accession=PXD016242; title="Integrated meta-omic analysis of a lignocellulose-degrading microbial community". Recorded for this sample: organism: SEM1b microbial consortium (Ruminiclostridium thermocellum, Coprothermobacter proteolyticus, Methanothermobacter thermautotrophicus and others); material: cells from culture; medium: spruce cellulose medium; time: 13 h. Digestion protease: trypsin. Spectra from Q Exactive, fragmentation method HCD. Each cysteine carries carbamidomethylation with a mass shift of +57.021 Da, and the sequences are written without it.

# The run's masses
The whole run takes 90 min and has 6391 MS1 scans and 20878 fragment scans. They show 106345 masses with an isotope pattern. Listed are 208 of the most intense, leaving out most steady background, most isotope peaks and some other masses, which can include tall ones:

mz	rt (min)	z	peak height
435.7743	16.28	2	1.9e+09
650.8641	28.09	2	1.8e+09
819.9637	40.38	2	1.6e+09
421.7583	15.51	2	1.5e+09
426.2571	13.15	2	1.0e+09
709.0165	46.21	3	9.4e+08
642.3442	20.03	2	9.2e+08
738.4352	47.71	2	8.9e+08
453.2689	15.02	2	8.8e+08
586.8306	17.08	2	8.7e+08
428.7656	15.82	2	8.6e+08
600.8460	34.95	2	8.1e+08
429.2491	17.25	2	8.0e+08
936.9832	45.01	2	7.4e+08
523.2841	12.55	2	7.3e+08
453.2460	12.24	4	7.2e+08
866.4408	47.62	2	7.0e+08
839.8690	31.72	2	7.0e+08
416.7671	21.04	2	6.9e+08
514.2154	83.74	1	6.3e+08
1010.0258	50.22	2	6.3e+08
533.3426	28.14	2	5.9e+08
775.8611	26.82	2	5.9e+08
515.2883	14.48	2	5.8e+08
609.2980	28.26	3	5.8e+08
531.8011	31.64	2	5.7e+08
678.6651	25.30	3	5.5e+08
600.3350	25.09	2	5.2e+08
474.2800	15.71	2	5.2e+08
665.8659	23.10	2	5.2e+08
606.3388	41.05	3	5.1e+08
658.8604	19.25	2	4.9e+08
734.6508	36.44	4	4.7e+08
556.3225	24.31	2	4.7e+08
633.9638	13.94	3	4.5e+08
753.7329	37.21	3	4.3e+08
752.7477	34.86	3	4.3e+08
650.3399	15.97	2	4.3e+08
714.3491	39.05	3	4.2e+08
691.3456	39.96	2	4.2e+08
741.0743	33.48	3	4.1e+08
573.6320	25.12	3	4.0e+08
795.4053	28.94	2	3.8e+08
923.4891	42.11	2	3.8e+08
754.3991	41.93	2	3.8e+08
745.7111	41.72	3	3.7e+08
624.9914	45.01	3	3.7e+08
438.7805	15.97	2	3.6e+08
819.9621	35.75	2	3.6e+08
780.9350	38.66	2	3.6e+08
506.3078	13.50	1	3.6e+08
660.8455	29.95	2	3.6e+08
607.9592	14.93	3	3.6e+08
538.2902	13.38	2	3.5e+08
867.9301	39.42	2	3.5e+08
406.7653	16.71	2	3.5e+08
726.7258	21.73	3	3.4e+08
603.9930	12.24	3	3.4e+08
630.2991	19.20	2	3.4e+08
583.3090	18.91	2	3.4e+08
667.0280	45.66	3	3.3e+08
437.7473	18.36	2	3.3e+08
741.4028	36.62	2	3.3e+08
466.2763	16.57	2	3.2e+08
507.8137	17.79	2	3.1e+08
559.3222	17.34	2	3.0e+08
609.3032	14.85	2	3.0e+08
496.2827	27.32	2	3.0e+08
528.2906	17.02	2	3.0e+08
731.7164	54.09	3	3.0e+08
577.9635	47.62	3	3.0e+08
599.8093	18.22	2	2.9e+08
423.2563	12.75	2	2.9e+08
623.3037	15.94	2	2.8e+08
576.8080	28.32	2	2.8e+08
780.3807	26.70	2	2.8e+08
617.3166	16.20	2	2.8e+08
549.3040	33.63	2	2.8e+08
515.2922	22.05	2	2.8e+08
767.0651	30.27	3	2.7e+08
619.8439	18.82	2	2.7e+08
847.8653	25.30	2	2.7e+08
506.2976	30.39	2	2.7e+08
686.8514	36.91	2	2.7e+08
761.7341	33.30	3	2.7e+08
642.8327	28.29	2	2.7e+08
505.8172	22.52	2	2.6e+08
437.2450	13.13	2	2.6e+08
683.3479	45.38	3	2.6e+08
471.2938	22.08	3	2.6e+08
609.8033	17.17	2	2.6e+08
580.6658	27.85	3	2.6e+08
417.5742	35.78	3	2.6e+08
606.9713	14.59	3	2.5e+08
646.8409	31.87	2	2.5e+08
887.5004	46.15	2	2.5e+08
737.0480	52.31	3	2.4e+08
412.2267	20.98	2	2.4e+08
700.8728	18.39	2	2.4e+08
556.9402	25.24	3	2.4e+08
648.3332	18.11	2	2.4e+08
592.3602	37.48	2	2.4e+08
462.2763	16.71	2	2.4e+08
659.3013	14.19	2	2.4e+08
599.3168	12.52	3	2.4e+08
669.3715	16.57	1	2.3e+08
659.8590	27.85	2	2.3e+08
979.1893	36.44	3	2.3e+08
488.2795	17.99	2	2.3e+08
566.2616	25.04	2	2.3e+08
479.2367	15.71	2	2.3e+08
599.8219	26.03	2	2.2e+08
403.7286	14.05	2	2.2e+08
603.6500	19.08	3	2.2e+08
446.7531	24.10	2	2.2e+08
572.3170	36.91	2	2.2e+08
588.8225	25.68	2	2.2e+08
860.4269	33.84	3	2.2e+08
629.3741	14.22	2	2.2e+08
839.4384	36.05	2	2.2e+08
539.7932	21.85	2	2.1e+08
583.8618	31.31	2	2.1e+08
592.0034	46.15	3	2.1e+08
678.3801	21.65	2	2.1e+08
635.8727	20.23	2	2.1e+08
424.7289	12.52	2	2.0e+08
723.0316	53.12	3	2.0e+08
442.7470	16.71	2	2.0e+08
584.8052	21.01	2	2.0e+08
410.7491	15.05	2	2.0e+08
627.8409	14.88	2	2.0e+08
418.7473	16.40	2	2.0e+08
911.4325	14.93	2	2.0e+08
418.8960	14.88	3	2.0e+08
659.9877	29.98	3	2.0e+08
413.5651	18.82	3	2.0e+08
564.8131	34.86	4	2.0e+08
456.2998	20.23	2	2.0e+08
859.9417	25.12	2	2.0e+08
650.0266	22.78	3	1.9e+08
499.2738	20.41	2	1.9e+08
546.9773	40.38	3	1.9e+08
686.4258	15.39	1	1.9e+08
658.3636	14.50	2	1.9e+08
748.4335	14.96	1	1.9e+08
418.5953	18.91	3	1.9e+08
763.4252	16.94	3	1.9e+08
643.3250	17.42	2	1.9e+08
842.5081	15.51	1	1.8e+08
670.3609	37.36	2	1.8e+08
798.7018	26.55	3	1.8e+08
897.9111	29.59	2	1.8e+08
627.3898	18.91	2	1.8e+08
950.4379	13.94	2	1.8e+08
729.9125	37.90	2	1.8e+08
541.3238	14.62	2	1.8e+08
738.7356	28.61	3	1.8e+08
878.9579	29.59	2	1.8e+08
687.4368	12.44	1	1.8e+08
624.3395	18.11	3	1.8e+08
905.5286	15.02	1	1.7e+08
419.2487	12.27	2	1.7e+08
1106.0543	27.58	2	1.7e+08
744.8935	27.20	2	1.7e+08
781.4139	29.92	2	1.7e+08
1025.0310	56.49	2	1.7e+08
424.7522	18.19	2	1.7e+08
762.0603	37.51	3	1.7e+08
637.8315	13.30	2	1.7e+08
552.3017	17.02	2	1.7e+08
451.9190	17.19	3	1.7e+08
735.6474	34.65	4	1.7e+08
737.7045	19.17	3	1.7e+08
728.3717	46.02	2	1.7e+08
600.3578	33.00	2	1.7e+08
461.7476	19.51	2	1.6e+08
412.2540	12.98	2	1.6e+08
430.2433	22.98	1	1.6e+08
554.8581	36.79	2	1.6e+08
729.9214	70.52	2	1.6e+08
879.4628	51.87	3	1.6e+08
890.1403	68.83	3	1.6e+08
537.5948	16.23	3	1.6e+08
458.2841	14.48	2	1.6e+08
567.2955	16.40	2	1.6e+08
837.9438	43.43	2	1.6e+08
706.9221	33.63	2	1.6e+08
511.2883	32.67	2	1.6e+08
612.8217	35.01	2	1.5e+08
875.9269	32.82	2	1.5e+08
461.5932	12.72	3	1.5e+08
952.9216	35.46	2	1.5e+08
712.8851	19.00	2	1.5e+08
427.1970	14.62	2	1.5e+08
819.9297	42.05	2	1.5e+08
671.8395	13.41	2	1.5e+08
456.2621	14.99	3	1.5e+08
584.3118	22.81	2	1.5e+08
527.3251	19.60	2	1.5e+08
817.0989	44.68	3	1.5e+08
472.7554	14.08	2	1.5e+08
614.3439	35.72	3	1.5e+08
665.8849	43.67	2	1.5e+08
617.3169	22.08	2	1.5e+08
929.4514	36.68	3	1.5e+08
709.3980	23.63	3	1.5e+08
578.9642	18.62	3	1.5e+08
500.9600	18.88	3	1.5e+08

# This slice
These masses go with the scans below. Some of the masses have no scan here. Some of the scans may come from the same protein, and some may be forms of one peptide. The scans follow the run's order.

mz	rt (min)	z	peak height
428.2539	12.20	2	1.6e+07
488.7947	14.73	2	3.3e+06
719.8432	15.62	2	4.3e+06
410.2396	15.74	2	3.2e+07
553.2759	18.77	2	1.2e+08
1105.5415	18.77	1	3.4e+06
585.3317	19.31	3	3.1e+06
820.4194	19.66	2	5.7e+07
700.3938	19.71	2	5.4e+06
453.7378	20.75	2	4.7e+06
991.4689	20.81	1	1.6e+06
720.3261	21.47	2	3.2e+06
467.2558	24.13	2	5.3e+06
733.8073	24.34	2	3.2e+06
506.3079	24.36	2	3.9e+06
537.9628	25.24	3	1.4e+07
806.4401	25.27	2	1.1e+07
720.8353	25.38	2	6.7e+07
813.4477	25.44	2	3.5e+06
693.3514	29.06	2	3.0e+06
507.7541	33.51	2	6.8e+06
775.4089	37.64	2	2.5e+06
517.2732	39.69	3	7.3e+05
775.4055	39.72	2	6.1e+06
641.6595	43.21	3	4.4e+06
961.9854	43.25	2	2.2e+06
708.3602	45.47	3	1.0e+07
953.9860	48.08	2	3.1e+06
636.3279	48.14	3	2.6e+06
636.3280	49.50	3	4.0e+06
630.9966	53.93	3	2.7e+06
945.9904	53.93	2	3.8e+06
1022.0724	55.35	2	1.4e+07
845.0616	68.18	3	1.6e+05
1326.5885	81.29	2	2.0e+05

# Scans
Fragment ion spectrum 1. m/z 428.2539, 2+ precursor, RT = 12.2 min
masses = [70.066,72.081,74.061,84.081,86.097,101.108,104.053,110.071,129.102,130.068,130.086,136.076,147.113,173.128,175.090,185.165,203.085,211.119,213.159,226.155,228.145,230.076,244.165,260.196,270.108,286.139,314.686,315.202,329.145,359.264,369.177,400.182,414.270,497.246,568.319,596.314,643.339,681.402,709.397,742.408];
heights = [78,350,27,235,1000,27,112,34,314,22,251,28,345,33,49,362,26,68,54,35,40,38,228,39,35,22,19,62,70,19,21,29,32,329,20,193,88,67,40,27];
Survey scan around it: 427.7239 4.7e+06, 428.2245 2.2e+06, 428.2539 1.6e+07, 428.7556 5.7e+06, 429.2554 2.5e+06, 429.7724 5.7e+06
Rank 1: unidentified

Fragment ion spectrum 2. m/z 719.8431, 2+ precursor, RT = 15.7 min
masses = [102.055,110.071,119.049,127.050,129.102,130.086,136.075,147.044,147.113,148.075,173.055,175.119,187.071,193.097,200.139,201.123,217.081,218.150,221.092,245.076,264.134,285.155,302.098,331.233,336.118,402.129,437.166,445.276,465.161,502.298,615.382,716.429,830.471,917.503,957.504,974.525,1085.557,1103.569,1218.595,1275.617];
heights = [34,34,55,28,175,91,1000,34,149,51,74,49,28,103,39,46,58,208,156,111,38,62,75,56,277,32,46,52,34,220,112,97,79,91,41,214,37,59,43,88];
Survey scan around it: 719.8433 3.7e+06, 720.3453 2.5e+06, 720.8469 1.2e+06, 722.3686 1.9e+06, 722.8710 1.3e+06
Rank 1: YGDEGSNTLGNIAK
P(correct): 99%
Close rivals: none in contention
From: Phosphopentomutase (deoB, A3DD83, Acetivibrio thermocellus)
Peak labels: 102.06 (immonium E); 129.10 (y(1)-H2O); 130.09 (y(1)-NH3); 136.08 (immonium Y); 147.11 (y(1)); 173.06 (int. GD); 187.07 (int. EG); 193.10 (a(2)); 200.14 (y(2)-H2O); 201.12 (y(2)-NH3); 217.08 (int. DE-CO); 218.15 (y(2)); 221.09 (b(2)); 245.08 (int. DE); 285.16 (int. LGN); 302.10 (int. GDE); 331.23 (y(3)); 336.12 (b(3)); 437.17 (a(4)); 445.28 (y(4)); 465.16 (b(4)); 502.30 (y(5)); 615.38 (y(6)); 716.43 (y(7)); 830.47 (y(8)); 917.50 (y(9)); 957.50 (y(10)-NH3); 974.53 (y(10)); 1085.56 (y(11)-H2O); 1103.57 (y(11)); 1218.60 (y(12)); 1275.62 (y(13))

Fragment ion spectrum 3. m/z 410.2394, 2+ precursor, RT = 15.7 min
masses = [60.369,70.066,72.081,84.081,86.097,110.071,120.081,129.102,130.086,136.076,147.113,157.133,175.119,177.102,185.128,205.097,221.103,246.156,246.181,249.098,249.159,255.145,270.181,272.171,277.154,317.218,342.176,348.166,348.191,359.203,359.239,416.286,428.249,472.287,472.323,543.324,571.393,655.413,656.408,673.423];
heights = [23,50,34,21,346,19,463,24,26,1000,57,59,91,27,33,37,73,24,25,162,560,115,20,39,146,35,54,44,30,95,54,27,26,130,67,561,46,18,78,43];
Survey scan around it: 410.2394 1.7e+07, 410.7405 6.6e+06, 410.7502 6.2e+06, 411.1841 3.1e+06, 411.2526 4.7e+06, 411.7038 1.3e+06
Rank 1: YLAISPR
P(correct): 99%
Close rivals: none in contention
From: FAD-dependent pyridine nucleotide-disulfide oxidoreductase (TEPIRE1_1469, F4LUX7, Tepidanaerobacter acetatoxydans)
Peak labels: 70.07 (immonium P); 86.10 (immonium L/I); 136.08 (immonium Y); 157.13 (int. LA-CO); 175.12 (y(1)); 185.13 (int. LA); 249.16 (a(2)); 255.15 (y(2)-NH3); 272.17 (y(2)); 277.15 (b(2)); 342.18 (y(3)-NH3); 348.19 (b(3)); 359.20 (y(3)); 472.29 (y(4)); 543.32 (y(5)); 656.41 (y(6))

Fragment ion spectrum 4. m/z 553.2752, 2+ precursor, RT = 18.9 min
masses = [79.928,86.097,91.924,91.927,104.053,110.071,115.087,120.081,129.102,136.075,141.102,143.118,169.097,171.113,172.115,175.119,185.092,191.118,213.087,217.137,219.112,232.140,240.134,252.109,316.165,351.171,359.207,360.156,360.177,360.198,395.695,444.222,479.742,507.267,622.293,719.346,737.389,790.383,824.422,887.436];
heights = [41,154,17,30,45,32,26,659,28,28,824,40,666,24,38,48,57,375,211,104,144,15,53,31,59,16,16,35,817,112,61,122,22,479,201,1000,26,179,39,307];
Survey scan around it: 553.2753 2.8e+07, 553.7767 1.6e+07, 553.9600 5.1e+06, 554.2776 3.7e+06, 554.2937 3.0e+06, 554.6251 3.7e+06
Rank 1: FAPAPDFGAGR
P(correct): 99%
Close rivals: none in contention
From: Extracellular solute-binding protein family 1 (Cst_c04690, L7VLV4, Thermoclostridium stercorarium)
Peak labels: 120.08 (immonium F); 141.10 (int. AP-CO); 169.10 (int. AP); 175.12 (y(1)); 185.09 (int. PD-CO); 191.12 (a(2)); 213.09 (int. PD); 219.11 (b(2)); 232.14 (y(2)); 240.13 (int. APA); 316.17 (b(3)); 351.17 (y(7)-H2O++); 360.16 (int. PDF); 360.18 (y(7)++); 360.20 (y(4)); 395.70 (y(8)++); 444.22 (y(9)++); 479.74 (y(10)++); 507.27 (y(5)); 622.29 (y(6)); 719.35 (y(7)); 790.38 (y(8)); 887.44 (y(9))

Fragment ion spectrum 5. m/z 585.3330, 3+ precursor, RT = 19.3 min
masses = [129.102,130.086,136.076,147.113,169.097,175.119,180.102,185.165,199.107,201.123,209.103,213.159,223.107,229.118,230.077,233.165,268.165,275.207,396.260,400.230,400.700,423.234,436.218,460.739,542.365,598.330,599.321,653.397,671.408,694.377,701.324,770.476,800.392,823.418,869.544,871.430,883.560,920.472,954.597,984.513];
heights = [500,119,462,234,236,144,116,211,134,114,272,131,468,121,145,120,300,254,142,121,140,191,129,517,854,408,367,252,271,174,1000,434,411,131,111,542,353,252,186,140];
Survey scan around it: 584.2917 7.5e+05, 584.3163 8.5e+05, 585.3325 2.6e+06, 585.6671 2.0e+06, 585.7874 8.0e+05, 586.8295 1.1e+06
Rank 1: unidentified

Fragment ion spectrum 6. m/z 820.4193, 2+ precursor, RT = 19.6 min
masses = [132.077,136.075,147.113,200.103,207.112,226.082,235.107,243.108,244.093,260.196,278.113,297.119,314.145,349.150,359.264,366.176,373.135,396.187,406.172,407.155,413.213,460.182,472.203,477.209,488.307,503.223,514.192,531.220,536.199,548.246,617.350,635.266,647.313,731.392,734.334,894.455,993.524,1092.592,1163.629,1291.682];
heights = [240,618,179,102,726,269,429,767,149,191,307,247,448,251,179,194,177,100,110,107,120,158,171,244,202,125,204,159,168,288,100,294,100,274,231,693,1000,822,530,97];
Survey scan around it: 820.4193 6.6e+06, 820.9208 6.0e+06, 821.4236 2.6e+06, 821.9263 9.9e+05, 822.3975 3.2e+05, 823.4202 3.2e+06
Rank 1: AYNQAVVYNEEVIK
P(correct): 99%
Close rivals: none in contention
From: Extracellular solute-binding protein family 1 (Cst_c04690, L7VLV4, Thermoclostridium stercorarium)
Peak labels: 136.08 (immonium Y); 147.11 (y(1)); 200.10 (int. QA); 207.11 (a(2)); 226.08 (int. NE-H2O); 235.11 (b(2)); 243.11 (int. NQ); 244.09 (int. NE); 260.20 (y(2)); 278.11 (int. YN); 314.15 (int. NQA); 349.15 (b(3)); 359.26 (y(3)); 373.14 (int. NEE); 406.17 (int. YNQ); 407.16 (int. YNE); 413.21 (int. NQAV); 460.18 (b(4)-NH3); 472.20 (int. NEEV); 477.21 (b(4)); 488.31 (y(4)); 531.22 (b(5)-NH3); 536.20 (int. YNEE); 548.25 (b(5)); 617.35 (y(5)); 647.31 (b(6)); 731.39 (y(6)); 894.46 (y(7)); 993.52 (y(8)); 1092.59 (y(9)); 1163.63 (y(10)); 1291.68 (y(11))

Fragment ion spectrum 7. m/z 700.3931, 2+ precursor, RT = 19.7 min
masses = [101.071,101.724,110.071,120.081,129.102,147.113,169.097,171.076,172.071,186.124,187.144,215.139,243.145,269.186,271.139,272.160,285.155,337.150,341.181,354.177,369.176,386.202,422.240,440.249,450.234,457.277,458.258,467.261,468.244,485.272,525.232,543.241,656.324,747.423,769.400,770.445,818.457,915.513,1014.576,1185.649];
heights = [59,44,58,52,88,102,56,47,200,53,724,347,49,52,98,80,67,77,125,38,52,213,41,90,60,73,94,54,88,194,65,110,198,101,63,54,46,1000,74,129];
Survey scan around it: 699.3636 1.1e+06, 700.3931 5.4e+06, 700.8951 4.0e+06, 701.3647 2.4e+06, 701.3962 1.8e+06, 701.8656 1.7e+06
Rank 1: TLGNVPASGTEIIK
P(correct): 99%
Close rivals: none in contention
From: Phosphopentomutase (deoB, A3DD83, Acetivibrio thermocellus)
Peak labels: 129.10 (y(1)-H2O); 147.11 (y(1)); 169.10 (int. PA); 172.07 (int. GN); 187.14 (a(2)); 215.14 (b(2)); 271.14 (int. GNV); 272.16 (b(3)); 285.16 (int. LGN); 369.18 (b(4)-NH3); 386.20 (b(4)); 457.28 (a(5)); 458.26 (y(9)++); 467.26 (b(5)-H2O); 468.24 (b(5)-NH3); 485.27 (b(5)); 543.24 (int. PASGTE); 747.42 (y(7)); 818.46 (y(8)); 915.51 (y(9)); 1014.58 (y(10)); 1185.65 (y(12))

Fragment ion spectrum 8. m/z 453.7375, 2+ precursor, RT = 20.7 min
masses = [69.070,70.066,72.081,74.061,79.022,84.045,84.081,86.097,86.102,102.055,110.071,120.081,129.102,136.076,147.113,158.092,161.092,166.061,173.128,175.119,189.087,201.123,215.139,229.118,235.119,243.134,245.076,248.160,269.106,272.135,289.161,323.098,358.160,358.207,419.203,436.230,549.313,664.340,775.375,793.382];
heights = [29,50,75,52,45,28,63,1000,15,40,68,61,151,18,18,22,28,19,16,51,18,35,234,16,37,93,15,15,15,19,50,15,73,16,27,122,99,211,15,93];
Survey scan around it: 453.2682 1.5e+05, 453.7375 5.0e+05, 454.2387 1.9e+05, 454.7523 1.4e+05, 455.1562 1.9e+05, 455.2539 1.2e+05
Rank 1: IEDIFGGR
P(correct): 99%
Close rivals: none in contention
From: Phosphopentomutase (deoB, A3DD83, Acetivibrio thermocellus)
Peak labels: 84.05 (immonium E-H2O); 86.10 (immonium L/I); 102.06 (immonium E); 120.08 (immonium F); 158.09 (y(1)-NH3); 175.12 (y(1)); 201.12 (int. DI-CO); 215.14 (a(2)); 229.12 (int. DI); 243.13 (b(2)); 245.08 (int. ED); 272.14 (y(3)-NH3); 289.16 (y(3)); 358.16 (b(3)); 419.20 (y(4)-NH3); 436.23 (y(4)); 549.31 (y(5)); 664.34 (y(6)); 775.38 (y(7)-H2O); 793.38 (y(7))

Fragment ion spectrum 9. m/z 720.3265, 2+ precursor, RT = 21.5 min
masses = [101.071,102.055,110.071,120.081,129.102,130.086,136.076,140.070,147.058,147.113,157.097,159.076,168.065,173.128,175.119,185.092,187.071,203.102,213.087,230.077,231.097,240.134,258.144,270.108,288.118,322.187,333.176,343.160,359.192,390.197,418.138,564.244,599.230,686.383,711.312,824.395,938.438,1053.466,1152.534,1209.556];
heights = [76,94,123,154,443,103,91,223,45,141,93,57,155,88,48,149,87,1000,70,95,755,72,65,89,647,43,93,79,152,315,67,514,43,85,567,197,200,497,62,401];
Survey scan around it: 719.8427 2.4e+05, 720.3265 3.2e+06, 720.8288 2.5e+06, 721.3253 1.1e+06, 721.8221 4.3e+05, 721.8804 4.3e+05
Rank 1: TEGVENLFCGGEK
P(correct): 99%
Close rivals: none in contention
From: FAD-dependent pyridine nucleotide-disulfide oxidoreductase (TEPIRE1_1469, F4LUX7, Tepidanaerobacter acetatoxydans)
Peak labels: 102.06 (immonium E); 120.08 (immonium F); 129.10 (y(1)-H2O); 130.09 (y(1)-NH3); 147.11 (y(1)); 157.10 (int. GV); 159.08 (int. EG-CO); 187.07 (int. EG); 203.10 (a(2)); 213.09 (b(2)-H2O); 231.10 (b(2)); 258.14 (y(2)-H2O); 270.11 (b(3)-H2O); 288.12 (b(3)); 333.18 (y(3)); 343.16 (int. VEN); 390.20 (y(4)); 1053.47 (y(9)); 1152.53 (y(10)); 1209.56 (y(11))

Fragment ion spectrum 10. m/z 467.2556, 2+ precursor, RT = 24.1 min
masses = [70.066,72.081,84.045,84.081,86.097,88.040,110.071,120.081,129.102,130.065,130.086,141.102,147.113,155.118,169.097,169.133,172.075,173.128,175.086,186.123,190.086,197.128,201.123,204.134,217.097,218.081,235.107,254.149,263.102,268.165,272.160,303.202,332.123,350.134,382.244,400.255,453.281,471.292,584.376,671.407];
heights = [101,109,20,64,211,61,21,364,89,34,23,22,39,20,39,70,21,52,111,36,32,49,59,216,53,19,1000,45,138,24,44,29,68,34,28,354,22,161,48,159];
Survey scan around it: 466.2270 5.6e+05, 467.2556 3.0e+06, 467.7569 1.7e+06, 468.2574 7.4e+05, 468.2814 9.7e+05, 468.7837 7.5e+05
Rank 1: DFSLAPVGK
P(correct): 99%
Close rivals: none in contention
From: Phosphopentomutase (deoB, A3DD83, Acetivibrio thermocellus)
Peak labels: 70.07 (immonium P); 72.08 (immonium V); 84.08 (immonium K-NH3); 86.10 (immonium L/I); 88.04 (a(1)); 120.08 (immonium F); 129.10 (y(1)-H2O); 130.09 (y(1)-NH3); 141.10 (int. AP-CO); 147.11 (y(1)); 169.10 (int. AP); 169.13 (int. PV-CO); 173.13 (int. SL-CO); 186.12 (y(2)-H2O); 197.13 (int. PV); 201.12 (int. SL); 204.13 (y(2)); 235.11 (a(2)); 254.15 (int. PVG); 263.10 (b(2)); 268.17 (int. APV); 272.16 (int. SLA); 303.20 (y(3)); 332.12 (b(3)-H2O); 350.13 (b(3)); 382.24 (y(4)-H2O); 400.26 (y(4)); 471.29 (y(5)); 584.38 (y(6)); 671.41 (y(7))

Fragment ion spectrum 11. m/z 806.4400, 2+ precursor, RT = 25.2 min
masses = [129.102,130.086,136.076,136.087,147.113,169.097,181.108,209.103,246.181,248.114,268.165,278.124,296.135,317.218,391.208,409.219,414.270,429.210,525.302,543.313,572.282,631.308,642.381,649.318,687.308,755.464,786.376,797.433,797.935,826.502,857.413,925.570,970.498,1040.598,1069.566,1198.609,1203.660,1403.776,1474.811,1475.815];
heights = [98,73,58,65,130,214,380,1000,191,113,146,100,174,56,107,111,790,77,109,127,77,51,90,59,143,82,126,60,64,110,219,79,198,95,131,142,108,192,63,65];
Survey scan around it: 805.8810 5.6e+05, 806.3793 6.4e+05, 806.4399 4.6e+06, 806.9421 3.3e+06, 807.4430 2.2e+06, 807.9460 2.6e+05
Rank 1: HASLYDVALVEPAVK
P(correct): 99%
Close rivals: none in contention
From: FAD-dependent pyridine nucleotide-disulfide oxidoreductase (TEPIRE1_1469, F4LUX7, Tepidanaerobacter acetatoxydans)
Peak labels: 129.10 (y(1)-H2O); 130.09 (y(1)-NH3); 136.08 (immonium Y); 147.11 (y(1)); 169.10 (int. PA); 181.11 (a(2)); 209.10 (b(2)); 246.18 (y(2)); 268.17 (int. PAV); 278.12 (b(3)-H2O); 296.14 (b(3)); 317.22 (y(3)); 391.21 (b(4)-H2O); 409.22 (b(4)); 414.27 (y(4)); 429.21 (b(8)++); 525.30 (y(5)-H2O); 543.31 (y(5)); 572.28 (b(5)); 642.38 (y(6)); 687.31 (b(6)); 755.46 (y(7)); 786.38 (b(7)); 797.43 (p-H2O++); 797.94 (p-H2O++ isotope); 826.50 (y(8)); 857.41 (b(8)); 925.57 (y(9)); 970.50 (b(9)); 1040.60 (y(10)); 1069.57 (b(10)); 1198.61 (b(11)); 1203.66 (y(11)); 1403.78 (y(13)); 1474.81 (y(14)); 1475.82 (y(14) isotope)

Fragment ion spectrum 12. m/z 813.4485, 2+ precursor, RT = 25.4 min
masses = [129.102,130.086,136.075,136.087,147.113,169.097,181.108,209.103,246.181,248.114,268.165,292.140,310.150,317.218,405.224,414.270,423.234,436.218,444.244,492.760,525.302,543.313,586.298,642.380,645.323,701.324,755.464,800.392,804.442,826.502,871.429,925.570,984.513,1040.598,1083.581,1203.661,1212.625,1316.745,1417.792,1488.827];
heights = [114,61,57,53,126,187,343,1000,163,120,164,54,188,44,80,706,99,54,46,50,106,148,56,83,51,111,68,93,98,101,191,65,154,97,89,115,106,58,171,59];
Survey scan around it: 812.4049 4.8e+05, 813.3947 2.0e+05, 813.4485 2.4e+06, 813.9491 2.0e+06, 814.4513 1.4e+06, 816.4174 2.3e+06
Rank 1: none found

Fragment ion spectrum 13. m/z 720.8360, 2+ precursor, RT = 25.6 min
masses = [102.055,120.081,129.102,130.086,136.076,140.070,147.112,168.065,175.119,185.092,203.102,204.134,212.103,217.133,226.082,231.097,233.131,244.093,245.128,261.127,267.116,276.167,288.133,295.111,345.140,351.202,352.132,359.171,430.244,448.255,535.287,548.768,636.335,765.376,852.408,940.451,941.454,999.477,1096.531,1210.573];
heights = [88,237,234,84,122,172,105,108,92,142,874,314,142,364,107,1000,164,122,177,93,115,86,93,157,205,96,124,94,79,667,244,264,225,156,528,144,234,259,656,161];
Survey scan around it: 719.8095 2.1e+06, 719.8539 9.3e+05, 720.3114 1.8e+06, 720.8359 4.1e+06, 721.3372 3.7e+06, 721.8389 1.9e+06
Rank 1: unknown

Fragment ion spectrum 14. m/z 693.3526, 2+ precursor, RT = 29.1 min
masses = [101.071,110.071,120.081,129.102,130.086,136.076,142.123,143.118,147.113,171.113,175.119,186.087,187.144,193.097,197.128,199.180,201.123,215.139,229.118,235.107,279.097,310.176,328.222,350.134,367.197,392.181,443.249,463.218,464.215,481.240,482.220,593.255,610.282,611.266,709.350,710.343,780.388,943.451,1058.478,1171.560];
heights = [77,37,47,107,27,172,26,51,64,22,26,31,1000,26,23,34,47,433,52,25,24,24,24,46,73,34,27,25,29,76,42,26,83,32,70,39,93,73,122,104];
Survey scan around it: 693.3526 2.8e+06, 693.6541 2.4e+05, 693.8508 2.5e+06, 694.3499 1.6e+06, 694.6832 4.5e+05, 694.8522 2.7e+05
Rank 1: TLLDYAVENGYK
P(correct): 99%
Close rivals: none in contention
From: Phosphopentomutase (deoB, A3DD83, Acetivibrio thermocellus)
Peak labels: 129.10 (y(1)-H2O); 130.09 (y(1)-NH3); 136.08 (immonium Y); 143.12 (int. AV-CO); 147.11 (y(1)); 171.11 (int. AV); 187.14 (a(2)); 197.13 (b(2)-H2O); 201.12 (int. LD-CO); 215.14 (b(2)); 229.12 (int. LD); 235.11 (int. YA); 279.10 (int. DY); 310.18 (y(2)); 328.22 (b(3)); 350.13 (int. DYA); 367.20 (y(3)); 392.18 (int. LDY); 443.25 (b(4)); 463.22 (int. LDYA); 464.22 (y(4)-NH3); 481.24 (y(4)); 593.26 (y(5)-NH3); 610.28 (y(5)); 709.35 (y(6)); 780.39 (y(7)); 943.45 (y(8)); 1058.48 (y(9)); 1171.56 (y(10))

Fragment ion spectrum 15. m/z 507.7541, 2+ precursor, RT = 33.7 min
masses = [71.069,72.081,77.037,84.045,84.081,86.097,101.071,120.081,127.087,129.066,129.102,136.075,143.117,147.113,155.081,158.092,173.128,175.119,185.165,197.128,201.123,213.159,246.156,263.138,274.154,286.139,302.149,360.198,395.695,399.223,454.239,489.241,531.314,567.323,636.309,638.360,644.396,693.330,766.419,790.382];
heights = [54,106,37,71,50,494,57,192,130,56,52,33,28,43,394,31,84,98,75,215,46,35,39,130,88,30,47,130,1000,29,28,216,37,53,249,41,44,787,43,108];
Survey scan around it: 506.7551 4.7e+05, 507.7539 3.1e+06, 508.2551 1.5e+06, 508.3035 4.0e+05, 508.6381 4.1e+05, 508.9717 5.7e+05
Rank 1: (pyro)-QIPGFENAR
P(correct): 99%
Close rivals: none in contention
From: FAD-dependent pyridine nucleotide-disulfide oxidoreductase (TEPIRE1_1469, F4LUX7, Tepidanaerobacter acetatoxydans)
Peak labels: 84.05 (a(1)); 86.10 (immonium L/I); 101.07 (immonium Q); 120.08 (immonium F); 127.09 (int. PG-CO); 155.08 (int. PG); 158.09 (y(1)-NH3); 175.12 (y(1)); 197.13 (a(2)); 246.16 (y(2)); 302.15 (int. PGF); 360.20 (y(3)); 395.70 (y(7)++); 489.24 (y(4)); 636.31 (y(5)); 693.33 (y(6)); 790.38 (y(7))

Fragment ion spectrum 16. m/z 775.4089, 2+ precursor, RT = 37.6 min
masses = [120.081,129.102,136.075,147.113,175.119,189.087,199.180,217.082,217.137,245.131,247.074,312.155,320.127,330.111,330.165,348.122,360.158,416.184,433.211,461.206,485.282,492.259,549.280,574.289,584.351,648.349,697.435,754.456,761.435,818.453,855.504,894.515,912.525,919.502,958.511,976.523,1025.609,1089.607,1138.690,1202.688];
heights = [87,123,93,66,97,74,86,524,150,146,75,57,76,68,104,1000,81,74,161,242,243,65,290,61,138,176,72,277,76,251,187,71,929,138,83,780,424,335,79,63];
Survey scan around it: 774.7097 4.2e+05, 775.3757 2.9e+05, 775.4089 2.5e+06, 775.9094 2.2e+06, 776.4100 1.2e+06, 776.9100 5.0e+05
Rank 1: TDMLLGTGLVGGIM(ox)R
P(correct): 99%
Close rivals: none in contention
From: FAD-dependent pyridine nucleotide-disulfide oxidoreductase (TEPIRE1_1469, F4LUX7, Tepidanaerobacter acetatoxydans)
Peak labels: 175.12 (y(1)); 189.09 (a(2)); 217.08 (b(2)); 217.14 (int. ML-CO); 245.13 (int. ML); 247.07 (int. DM); 320.13 (a(3)); 330.11 (b(3)-H2O); 348.12 (b(3)); 360.16 (int. DML); 433.21 (a(4)); 461.21 (b(4)); 485.28 (y(5)-CH4SO); 492.26 (y(4)); 549.28 (y(5)); 574.29 (b(5)); 584.35 (y(6)-CH4SO); 648.35 (y(6)); 697.44 (y(7)-CH4SO); 754.46 (y(8)-CH4SO); 761.44 (y(7)); 818.45 (y(8)); 855.50 (y(9)-CH4SO); 912.53 (y(10)-CH4SO); 919.50 (y(9)); 958.51 (y(10)-H2O); 976.52 (y(10)); 1025.61 (y(11)-CH4SO); 1089.61 (y(11)); 1138.69 (y(12)-CH4SO); 1202.69 (y(12))

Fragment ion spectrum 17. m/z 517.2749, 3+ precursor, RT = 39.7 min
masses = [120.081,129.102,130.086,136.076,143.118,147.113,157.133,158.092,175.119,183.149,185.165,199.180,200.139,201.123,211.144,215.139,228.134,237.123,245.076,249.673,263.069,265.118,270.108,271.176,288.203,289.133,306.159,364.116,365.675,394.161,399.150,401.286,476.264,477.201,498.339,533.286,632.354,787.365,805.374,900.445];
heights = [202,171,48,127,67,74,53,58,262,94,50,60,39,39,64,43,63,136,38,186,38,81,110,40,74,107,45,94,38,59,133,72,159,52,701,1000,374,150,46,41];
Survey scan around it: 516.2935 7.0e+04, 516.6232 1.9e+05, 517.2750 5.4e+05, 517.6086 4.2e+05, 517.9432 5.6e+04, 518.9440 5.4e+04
Rank 1: TDM(ox)LLGTGLVGGIMR
P(correct): 99%
Close rivals: none in contention
From: FAD-dependent pyridine nucleotide-disulfide oxidoreductase (TEPIRE1_1469, F4LUX7, Tepidanaerobacter acetatoxydans)
Peak labels: 158.09 (y(1)-NH3); 175.12 (y(1)); 228.13 (int. GGI); 263.07 (int. DM(ox)); 289.13 (y(2)-NH3); 306.16 (y(2)); 364.12 (b(3)); 476.26 (y(4)); 477.20 (b(4)); 533.29 (y(5)); 632.35 (y(6)); 787.37 (b(8)-H2O); 805.37 (b(8)); 900.45 (b(9)-H2O)

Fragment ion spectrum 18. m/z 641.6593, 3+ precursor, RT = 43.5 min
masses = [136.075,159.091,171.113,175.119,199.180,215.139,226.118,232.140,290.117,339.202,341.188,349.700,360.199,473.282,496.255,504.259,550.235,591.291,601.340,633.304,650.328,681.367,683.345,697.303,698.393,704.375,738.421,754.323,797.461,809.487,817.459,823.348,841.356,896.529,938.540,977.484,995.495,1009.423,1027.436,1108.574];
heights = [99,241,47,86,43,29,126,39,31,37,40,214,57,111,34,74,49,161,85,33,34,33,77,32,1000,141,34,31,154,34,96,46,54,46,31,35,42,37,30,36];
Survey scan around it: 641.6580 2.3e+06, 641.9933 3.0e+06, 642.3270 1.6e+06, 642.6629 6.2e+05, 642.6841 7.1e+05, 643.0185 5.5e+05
Rank 1: AAM(ox)M(ox)LFGSWVVPQIQGR
P(correct): 99%
Close rivals: none in contention
From: Extracellular solute-binding protein family 1 (Cst_c04690, L7VLV4, Thermoclostridium stercorarium)
Peak labels: 159.09 (immonium W); 175.12 (y(1)); 226.12 (b(3)-CH4SO); 232.14 (y(2)); 290.12 (b(3)); 339.20 (int. PQI); 341.19 (y(6)-NH3++); 349.70 (y(6)++); 360.20 (y(3)); 473.28 (y(4)); 550.24 (b(5)); 601.34 (y(5)); 633.30 (b(6)-CH4SO); 681.37 (y(6)-NH3); 697.30 (b(6)); 698.39 (y(6)); 754.32 (b(7)); 797.46 (y(7)); 823.35 (b(8)-H2O); 841.36 (b(8)); 896.53 (y(8)); 1009.42 (b(9)-H2O); 1027.44 (b(9))
Further peaks fit a co-eluting peptide: KYGFPGPFTILISPTMR/3 at m/z 642.35, with 496.26 (b(4)); 504.26 (y(4)); 591.29 (y(5)); 650.33 (b(6)); 704.38 (y(6)); 817.46 (y(7)); 995.50 (b(9)); 1108.57 (b(10))

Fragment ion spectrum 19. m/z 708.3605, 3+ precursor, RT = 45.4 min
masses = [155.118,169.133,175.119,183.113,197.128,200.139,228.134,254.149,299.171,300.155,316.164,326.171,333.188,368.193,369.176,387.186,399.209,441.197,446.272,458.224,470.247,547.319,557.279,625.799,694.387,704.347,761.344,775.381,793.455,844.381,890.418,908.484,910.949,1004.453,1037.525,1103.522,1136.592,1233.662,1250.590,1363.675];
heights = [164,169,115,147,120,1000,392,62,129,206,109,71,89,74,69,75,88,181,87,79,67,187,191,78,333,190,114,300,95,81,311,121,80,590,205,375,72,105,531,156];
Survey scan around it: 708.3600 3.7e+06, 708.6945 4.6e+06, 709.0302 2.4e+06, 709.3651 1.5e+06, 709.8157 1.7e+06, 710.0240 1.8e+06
Rank 1: no reliable match

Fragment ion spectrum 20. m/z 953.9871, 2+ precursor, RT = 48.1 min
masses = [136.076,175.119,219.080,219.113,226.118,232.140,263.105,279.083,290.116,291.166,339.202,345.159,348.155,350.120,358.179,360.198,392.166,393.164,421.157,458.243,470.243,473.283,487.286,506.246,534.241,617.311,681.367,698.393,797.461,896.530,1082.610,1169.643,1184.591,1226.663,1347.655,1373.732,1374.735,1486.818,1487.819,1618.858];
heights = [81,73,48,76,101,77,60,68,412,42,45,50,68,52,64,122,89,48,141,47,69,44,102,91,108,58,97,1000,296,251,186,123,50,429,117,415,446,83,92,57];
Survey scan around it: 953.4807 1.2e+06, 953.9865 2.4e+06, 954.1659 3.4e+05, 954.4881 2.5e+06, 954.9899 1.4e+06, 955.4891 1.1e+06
Against scan 18, the neutral mass is about 16.00 Da lighter. Shared peaks include scan 18's b(3), y(1), y(2), y(3), y(4), y(6), y(7) and y(8). Shifted by that mass: scan 18's b(5) to 534.24.
Rank 1: AAM(ox)MLFGSWVVPQIQGR
P(correct): 98%
Close rivals: none in contention
From: Extracellular solute-binding protein family 1 (Cst_c04690, L7VLV4, Thermoclostridium stercorarium)
Peak labels: 175.12 (y(1)); 219.08 (int. AM(ox)); 226.12 (b(3)-CH4SO); 232.14 (y(2)); 279.08 (int. M(ox)M); 290.12 (b(3)); 339.20 (int. PQI); 350.12 (int. AM(ox)M); 360.20 (y(3)); 392.17 (int. M(ox)ML); 393.16 (a(4)); 421.16 (b(4)); 470.24 (b(5)-CH4SO); 473.28 (y(4)); 506.25 (a(5)); 534.24 (b(5)); 617.31 (b(6)-CH4SO); 681.37 (y(6)-NH3); 698.39 (y(6)); 797.46 (y(7)); 896.53 (y(8)); 1082.61 (y(9)); 1169.64 (y(10)); 1226.66 (y(11)); 1373.73 (y(12)); 1374.74 (y(12) isotope); 1486.82 (y(13)); 1487.82 (y(13) isotope)

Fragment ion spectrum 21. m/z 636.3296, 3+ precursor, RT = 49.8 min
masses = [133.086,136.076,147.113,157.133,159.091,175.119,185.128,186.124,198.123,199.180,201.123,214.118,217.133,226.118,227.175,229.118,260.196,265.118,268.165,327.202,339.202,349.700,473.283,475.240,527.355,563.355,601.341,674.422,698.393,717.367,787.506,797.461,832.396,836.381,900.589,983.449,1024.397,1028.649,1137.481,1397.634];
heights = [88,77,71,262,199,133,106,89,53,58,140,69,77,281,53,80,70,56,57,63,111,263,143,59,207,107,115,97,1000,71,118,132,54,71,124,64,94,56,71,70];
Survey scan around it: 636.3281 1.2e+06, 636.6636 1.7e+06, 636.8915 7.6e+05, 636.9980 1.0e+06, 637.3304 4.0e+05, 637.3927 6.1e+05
Rank 1: AAMM(ox)LFGSWVVPQIQGR
P(correct): 45%
Close rivals: AAM(ox)MLFGSWVVPQIQGR, 40%
Same sequence; the site is what is uncertain.
From: Extracellular solute-binding protein family 1 (Cst_c04690, L7VLV4, Thermoclostridium stercorarium)
Peak labels (top candidate): 159.09 (immonium W); 175.12 (y(1)); 339.20 (int. PQI); 349.70 (y(6)++); 473.28 (y(4)); 601.34 (y(5)); 698.39 (y(6)); 797.46 (y(7))

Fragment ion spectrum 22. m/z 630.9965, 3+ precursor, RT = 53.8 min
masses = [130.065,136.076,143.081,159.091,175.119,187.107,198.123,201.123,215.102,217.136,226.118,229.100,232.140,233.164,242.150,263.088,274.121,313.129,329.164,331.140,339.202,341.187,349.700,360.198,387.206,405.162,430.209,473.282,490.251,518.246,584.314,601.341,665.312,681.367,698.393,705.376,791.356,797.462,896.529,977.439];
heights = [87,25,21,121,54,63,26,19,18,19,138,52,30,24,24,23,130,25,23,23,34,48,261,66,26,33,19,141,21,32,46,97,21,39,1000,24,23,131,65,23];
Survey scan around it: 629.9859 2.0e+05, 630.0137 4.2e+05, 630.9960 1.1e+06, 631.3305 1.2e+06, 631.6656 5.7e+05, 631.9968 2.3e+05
Against scan 20, this peptide measures about 15.99 Da lighter. Shared peaks include that scan's y(1), y(2), y(3), y(4), y(6), y(7) and y(8). Moved by the same mass: that scan's b(3) to 274.12, b(4) to 405.16, b(5) to 518.25.
Rank 1: AAMMLFGSWVVPQIQGR
P(correct): 99%
Close rivals: none in contention
From: Extracellular solute-binding protein family 1 (Cst_c04690, L7VLV4, Thermoclostridium stercorarium)
Peak labels: 143.08 (b(2)); 159.09 (immonium W); 175.12 (y(1)); 198.12 (int. PQ-CO); 226.12 (int. PQ); 232.14 (y(2)); 242.15 (int. QI); 263.09 (int. MM); 274.12 (b(3)); 313.13 (int. GSW-H2O); 331.14 (int. GSW); 339.20 (int. PQI); 341.19 (y(6)-NH3++); 349.70 (y(6)++); 360.20 (y(3)); 405.16 (b(4)); 430.21 (int. GSWV); 473.28 (y(4)); 490.25 (a(5)); 518.25 (b(5)); 584.31 (y(5)-NH3); 601.34 (y(5)); 665.31 (b(6)); 681.37 (y(6)-NH3); 698.39 (y(6)); 791.36 (b(8)-H2O); 797.46 (y(7)); 896.53 (y(8)); 977.44 (b(9)-H2O)

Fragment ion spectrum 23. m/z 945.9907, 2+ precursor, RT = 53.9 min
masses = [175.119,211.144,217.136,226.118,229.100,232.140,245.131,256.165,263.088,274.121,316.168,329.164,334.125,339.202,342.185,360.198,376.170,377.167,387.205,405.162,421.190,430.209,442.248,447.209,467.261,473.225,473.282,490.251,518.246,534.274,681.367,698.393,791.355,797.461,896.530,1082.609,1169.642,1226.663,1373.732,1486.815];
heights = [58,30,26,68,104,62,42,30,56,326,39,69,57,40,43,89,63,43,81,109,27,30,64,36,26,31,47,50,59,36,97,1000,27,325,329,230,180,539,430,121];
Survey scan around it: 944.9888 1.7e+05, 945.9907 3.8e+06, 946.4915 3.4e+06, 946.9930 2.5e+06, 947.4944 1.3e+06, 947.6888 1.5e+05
Same neutral mass as scan 22, in a different charge state and at about the same time. Shared peaks include that scan's b(5), y(1), y(2), y(3), y(4), y(6), y(7) and y(8).
Rank 1: AAMMLFGSWVVPQIQGR
P(correct): 99%
Close rivals: none in contention
From: Extracellular solute-binding protein family 1 (Cst_c04690, L7VLV4, Thermoclostridium stercorarium)
Peak labels: 175.12 (y(1)); 217.14 (int. ML-CO); 226.12 (int. PQ); 232.14 (y(2)); 245.13 (int. ML); 263.09 (int. MM); 274.12 (b(3)); 334.13 (int. AMM); 339.20 (int. PQI); 360.20 (y(3)); 376.17 (int. MML); 377.17 (a(4)); 405.16 (b(4)); 430.21 (int. GSWV); 447.21 (int. AMML); 467.26 (int. PQIQ); 473.28 (y(4)); 490.25 (a(5)); 518.25 (b(5)); 681.37 (y(6)-NH3); 698.39 (y(6)); 791.36 (b(8)-H2O); 797.46 (y(7)); 896.53 (y(8)); 1082.61 (y(9)); 1169.64 (y(10)); 1226.66 (y(11)); 1373.73 (y(12)); 1486.82 (y(13))

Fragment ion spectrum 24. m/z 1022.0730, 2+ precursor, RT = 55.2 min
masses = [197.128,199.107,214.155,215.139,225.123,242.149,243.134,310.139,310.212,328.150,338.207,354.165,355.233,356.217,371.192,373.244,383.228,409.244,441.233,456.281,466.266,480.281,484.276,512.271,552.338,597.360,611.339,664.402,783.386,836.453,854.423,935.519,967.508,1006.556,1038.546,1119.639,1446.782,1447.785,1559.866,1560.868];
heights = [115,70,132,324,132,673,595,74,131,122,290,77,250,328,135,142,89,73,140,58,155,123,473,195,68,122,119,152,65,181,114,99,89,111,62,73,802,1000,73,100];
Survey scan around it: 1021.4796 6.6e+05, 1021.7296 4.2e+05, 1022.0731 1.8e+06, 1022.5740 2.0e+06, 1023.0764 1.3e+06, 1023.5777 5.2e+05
Rank 1: ELVQIPTELAIGDAIAYVK
P(correct): 80%
Close rivals: none in contention
From: FAD-dependent pyridine nucleotide-disulfide oxidoreductase (TEPIRE1_1469, F4LUX7, Tepidanaerobacter acetatoxydans), if the peptide is right
Peak labels: 215.14 (a(2)); 225.12 (b(2)-H2O); 242.15 (int. AIG); 243.13 (b(2)); 310.14 (int. PTE-H2O); 328.15 (int. PTE); 355.23 (int. LAIG); 371.19 (int. DAIA); 409.24 (y(3)); 441.23 (int. IPTE); 466.27 (y(9)-H2O++); 480.28 (y(4)); 512.27 (int. PTELA); 664.40 (y(6)); 836.45 (y(8))

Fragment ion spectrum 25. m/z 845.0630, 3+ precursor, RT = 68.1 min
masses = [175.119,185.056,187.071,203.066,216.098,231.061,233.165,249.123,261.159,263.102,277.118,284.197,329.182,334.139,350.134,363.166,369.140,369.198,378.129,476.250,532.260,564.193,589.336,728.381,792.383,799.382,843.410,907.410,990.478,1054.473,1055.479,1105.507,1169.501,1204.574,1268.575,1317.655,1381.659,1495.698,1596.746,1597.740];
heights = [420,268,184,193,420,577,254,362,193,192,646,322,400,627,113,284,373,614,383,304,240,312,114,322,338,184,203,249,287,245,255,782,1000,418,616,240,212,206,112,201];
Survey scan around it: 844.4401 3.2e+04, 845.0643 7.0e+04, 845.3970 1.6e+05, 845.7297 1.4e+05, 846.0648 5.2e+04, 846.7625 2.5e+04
Rank 1: DDFEGILFTNLVDFDM(ox)LYGHR
P(correct): 99%
Close rivals: none in contention
From: Phosphopentomutase (deoB, A3DD83, Acetivibrio thermocellus)
Peak labels: 175.12 (y(1)); 187.07 (int. EG); 203.07 (a(2)); 216.10 (int. TN); 231.06 (b(2)); 233.17 (int. LF-CO); 249.12 (int. FT); 261.16 (int. LF); 263.10 (int. DF); 277.12 (int. FE); 284.20 (int. GIL); 329.18 (int. TNL); 334.14 (int. FEG); 350.13 (a(3)); 363.17 (int. FTN); 369.20 (y(3)); 378.13 (b(3)); 476.25 (int. LFTN); 532.26 (y(4)); 564.19 (b(5)); 728.38 (y(6)-CH4SO); 792.38 (y(6)); 843.41 (y(7)-CH4SO); 907.41 (y(7)); 990.48 (y(8)-CH4SO); 1054.47 (y(8)); 1055.48 (y(8) isotope); 1105.51 (y(9)-CH4SO); 1169.50 (y(9)); 1204.57 (y(10)-CH4SO); 1268.58 (y(10)); 1317.66 (y(11)-CH4SO); 1381.66 (y(11)); 1495.70 (y(12)); 1596.75 (y(13)); 1597.74 (y(13) isotope)

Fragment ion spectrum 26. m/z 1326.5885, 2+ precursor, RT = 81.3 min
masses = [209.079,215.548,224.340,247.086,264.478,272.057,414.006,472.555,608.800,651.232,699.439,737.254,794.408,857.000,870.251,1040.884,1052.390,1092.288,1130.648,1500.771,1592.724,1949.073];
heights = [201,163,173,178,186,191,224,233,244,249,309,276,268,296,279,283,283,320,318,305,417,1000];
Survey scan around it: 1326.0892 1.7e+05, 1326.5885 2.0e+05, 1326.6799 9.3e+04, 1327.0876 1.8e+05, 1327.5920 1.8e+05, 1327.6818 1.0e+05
Rank 1: unassigned

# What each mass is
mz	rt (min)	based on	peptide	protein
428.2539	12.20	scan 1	unknown	-
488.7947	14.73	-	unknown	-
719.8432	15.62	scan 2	YGDEGSNTLGNIAK	deoB
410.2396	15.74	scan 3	YLAISPR	FAD-dependent pyridine nucleotide-disulfide oxidoreductase (F4LUX7)
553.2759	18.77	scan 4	FAPAPDFGAGR	Extracellular solute-binding protein family 1 (L7VLV4)
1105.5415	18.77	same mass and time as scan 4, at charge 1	FAPAPDFGAGR	Extracellular solute-binding protein family 1 (L7VLV4)
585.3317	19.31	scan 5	unknown	-
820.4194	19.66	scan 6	AYNQAVVYNEEVIK	Extracellular solute-binding protein family 1 (L7VLV4)
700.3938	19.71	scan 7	TLGNVPASGTEIIK	deoB
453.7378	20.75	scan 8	IEDIFGGR	deoB
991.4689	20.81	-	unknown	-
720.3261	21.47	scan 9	TEGVENLFCGGEK	FAD-dependent pyridine nucleotide-disulfide oxidoreductase (F4LUX7)
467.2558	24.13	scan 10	DFSLAPVGK	deoB
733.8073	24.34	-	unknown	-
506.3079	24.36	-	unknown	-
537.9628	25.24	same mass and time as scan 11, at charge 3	HASLYDVALVEPAVK	FAD-dependent pyridine nucleotide-disulfide oxidoreductase (F4LUX7)
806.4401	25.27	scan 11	HASLYDVALVEPAVK	FAD-dependent pyridine nucleotide-disulfide oxidoreductase (F4LUX7)
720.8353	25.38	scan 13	unknown	-
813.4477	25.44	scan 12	unknown	-
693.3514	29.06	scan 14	TLLDYAVENGYK	deoB
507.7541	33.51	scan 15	(pyro)-QIPGFENAR	FAD-dependent pyridine nucleotide-disulfide oxidoreductase (F4LUX7)
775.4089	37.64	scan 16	TDMLLGTGLVGGIM(ox)R	FAD-dependent pyridine nucleotide-disulfide oxidoreductase (F4LUX7)
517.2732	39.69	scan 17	TDM(ox)LLGTGLVGGIMR	FAD-dependent pyridine nucleotide-disulfide oxidoreductase (F4LUX7)
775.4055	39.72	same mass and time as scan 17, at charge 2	TDM(ox)LLGTGLVGGIMR	FAD-dependent pyridine nucleotide-disulfide oxidoreductase (F4LUX7)
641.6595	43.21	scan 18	AAM(ox)M(ox)LFGSWVVPQIQGR	Extracellular solute-binding protein family 1 (L7VLV4)
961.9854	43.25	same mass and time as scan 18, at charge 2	AAM(ox)M(ox)LFGSWVVPQIQGR	Extracellular solute-binding protein family 1 (L7VLV4)
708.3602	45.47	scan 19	unknown	-
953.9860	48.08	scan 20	AAM(ox)MLFGSWVVPQIQGR	Extracellular solute-binding protein family 1 (L7VLV4)
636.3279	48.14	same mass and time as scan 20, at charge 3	AAM(ox)MLFGSWVVPQIQGR	Extracellular solute-binding protein family 1 (L7VLV4)
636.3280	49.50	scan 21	AAMM(ox)LFGSWVVPQIQGR (site uncertain)	Extracellular solute-binding protein family 1 (L7VLV4)
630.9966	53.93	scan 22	AAMMLFGSWVVPQIQGR	Extracellular solute-binding protein family 1 (L7VLV4)
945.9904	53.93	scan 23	AAMMLFGSWVVPQIQGR	Extracellular solute-binding protein family 1 (L7VLV4)
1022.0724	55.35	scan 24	ELVQIPTELAIGDAIAYVK (uncertain)	FAD-dependent pyridine nucleotide-disulfide oxidoreductase (F4LUX7), if the peptide is right
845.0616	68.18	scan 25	DDFEGILFTNLVDFDM(ox)LYGHR	deoB
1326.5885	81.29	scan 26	unknown	-

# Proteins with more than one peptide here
- Scans 2, 7, 8, 10, 14 and 25: 6 peptides of Phosphopentomutase (deoB, A3DD83, Acetivibrio thermocellus). These scans cover residues 23-36, 121-134, 210-230, 237-244 and 268-288 of its 388 residues.
- Scans 3, 9, 11, 15, 16 and 17: 5 peptides of FAD-dependent pyridine nucleotide-disulfide oxidoreductase (TEPIRE1_1469, F4LUX7, Tepidanaerobacter acetatoxydans). These scans cover residues 33-47, 86-100, 278-286, 301-307 and 313-325 of its 427 residues. Scan 24 may belong here too.
- Scans 4, 6, 18, 20, 21, 22 and 23: 3 peptides of Extracellular solute-binding protein family 1 (Cst_c04690, L7VLV4, Thermoclostridium stercorarium). These scans cover residues 175-188, 296-312 and 324-334 of its 475 residues.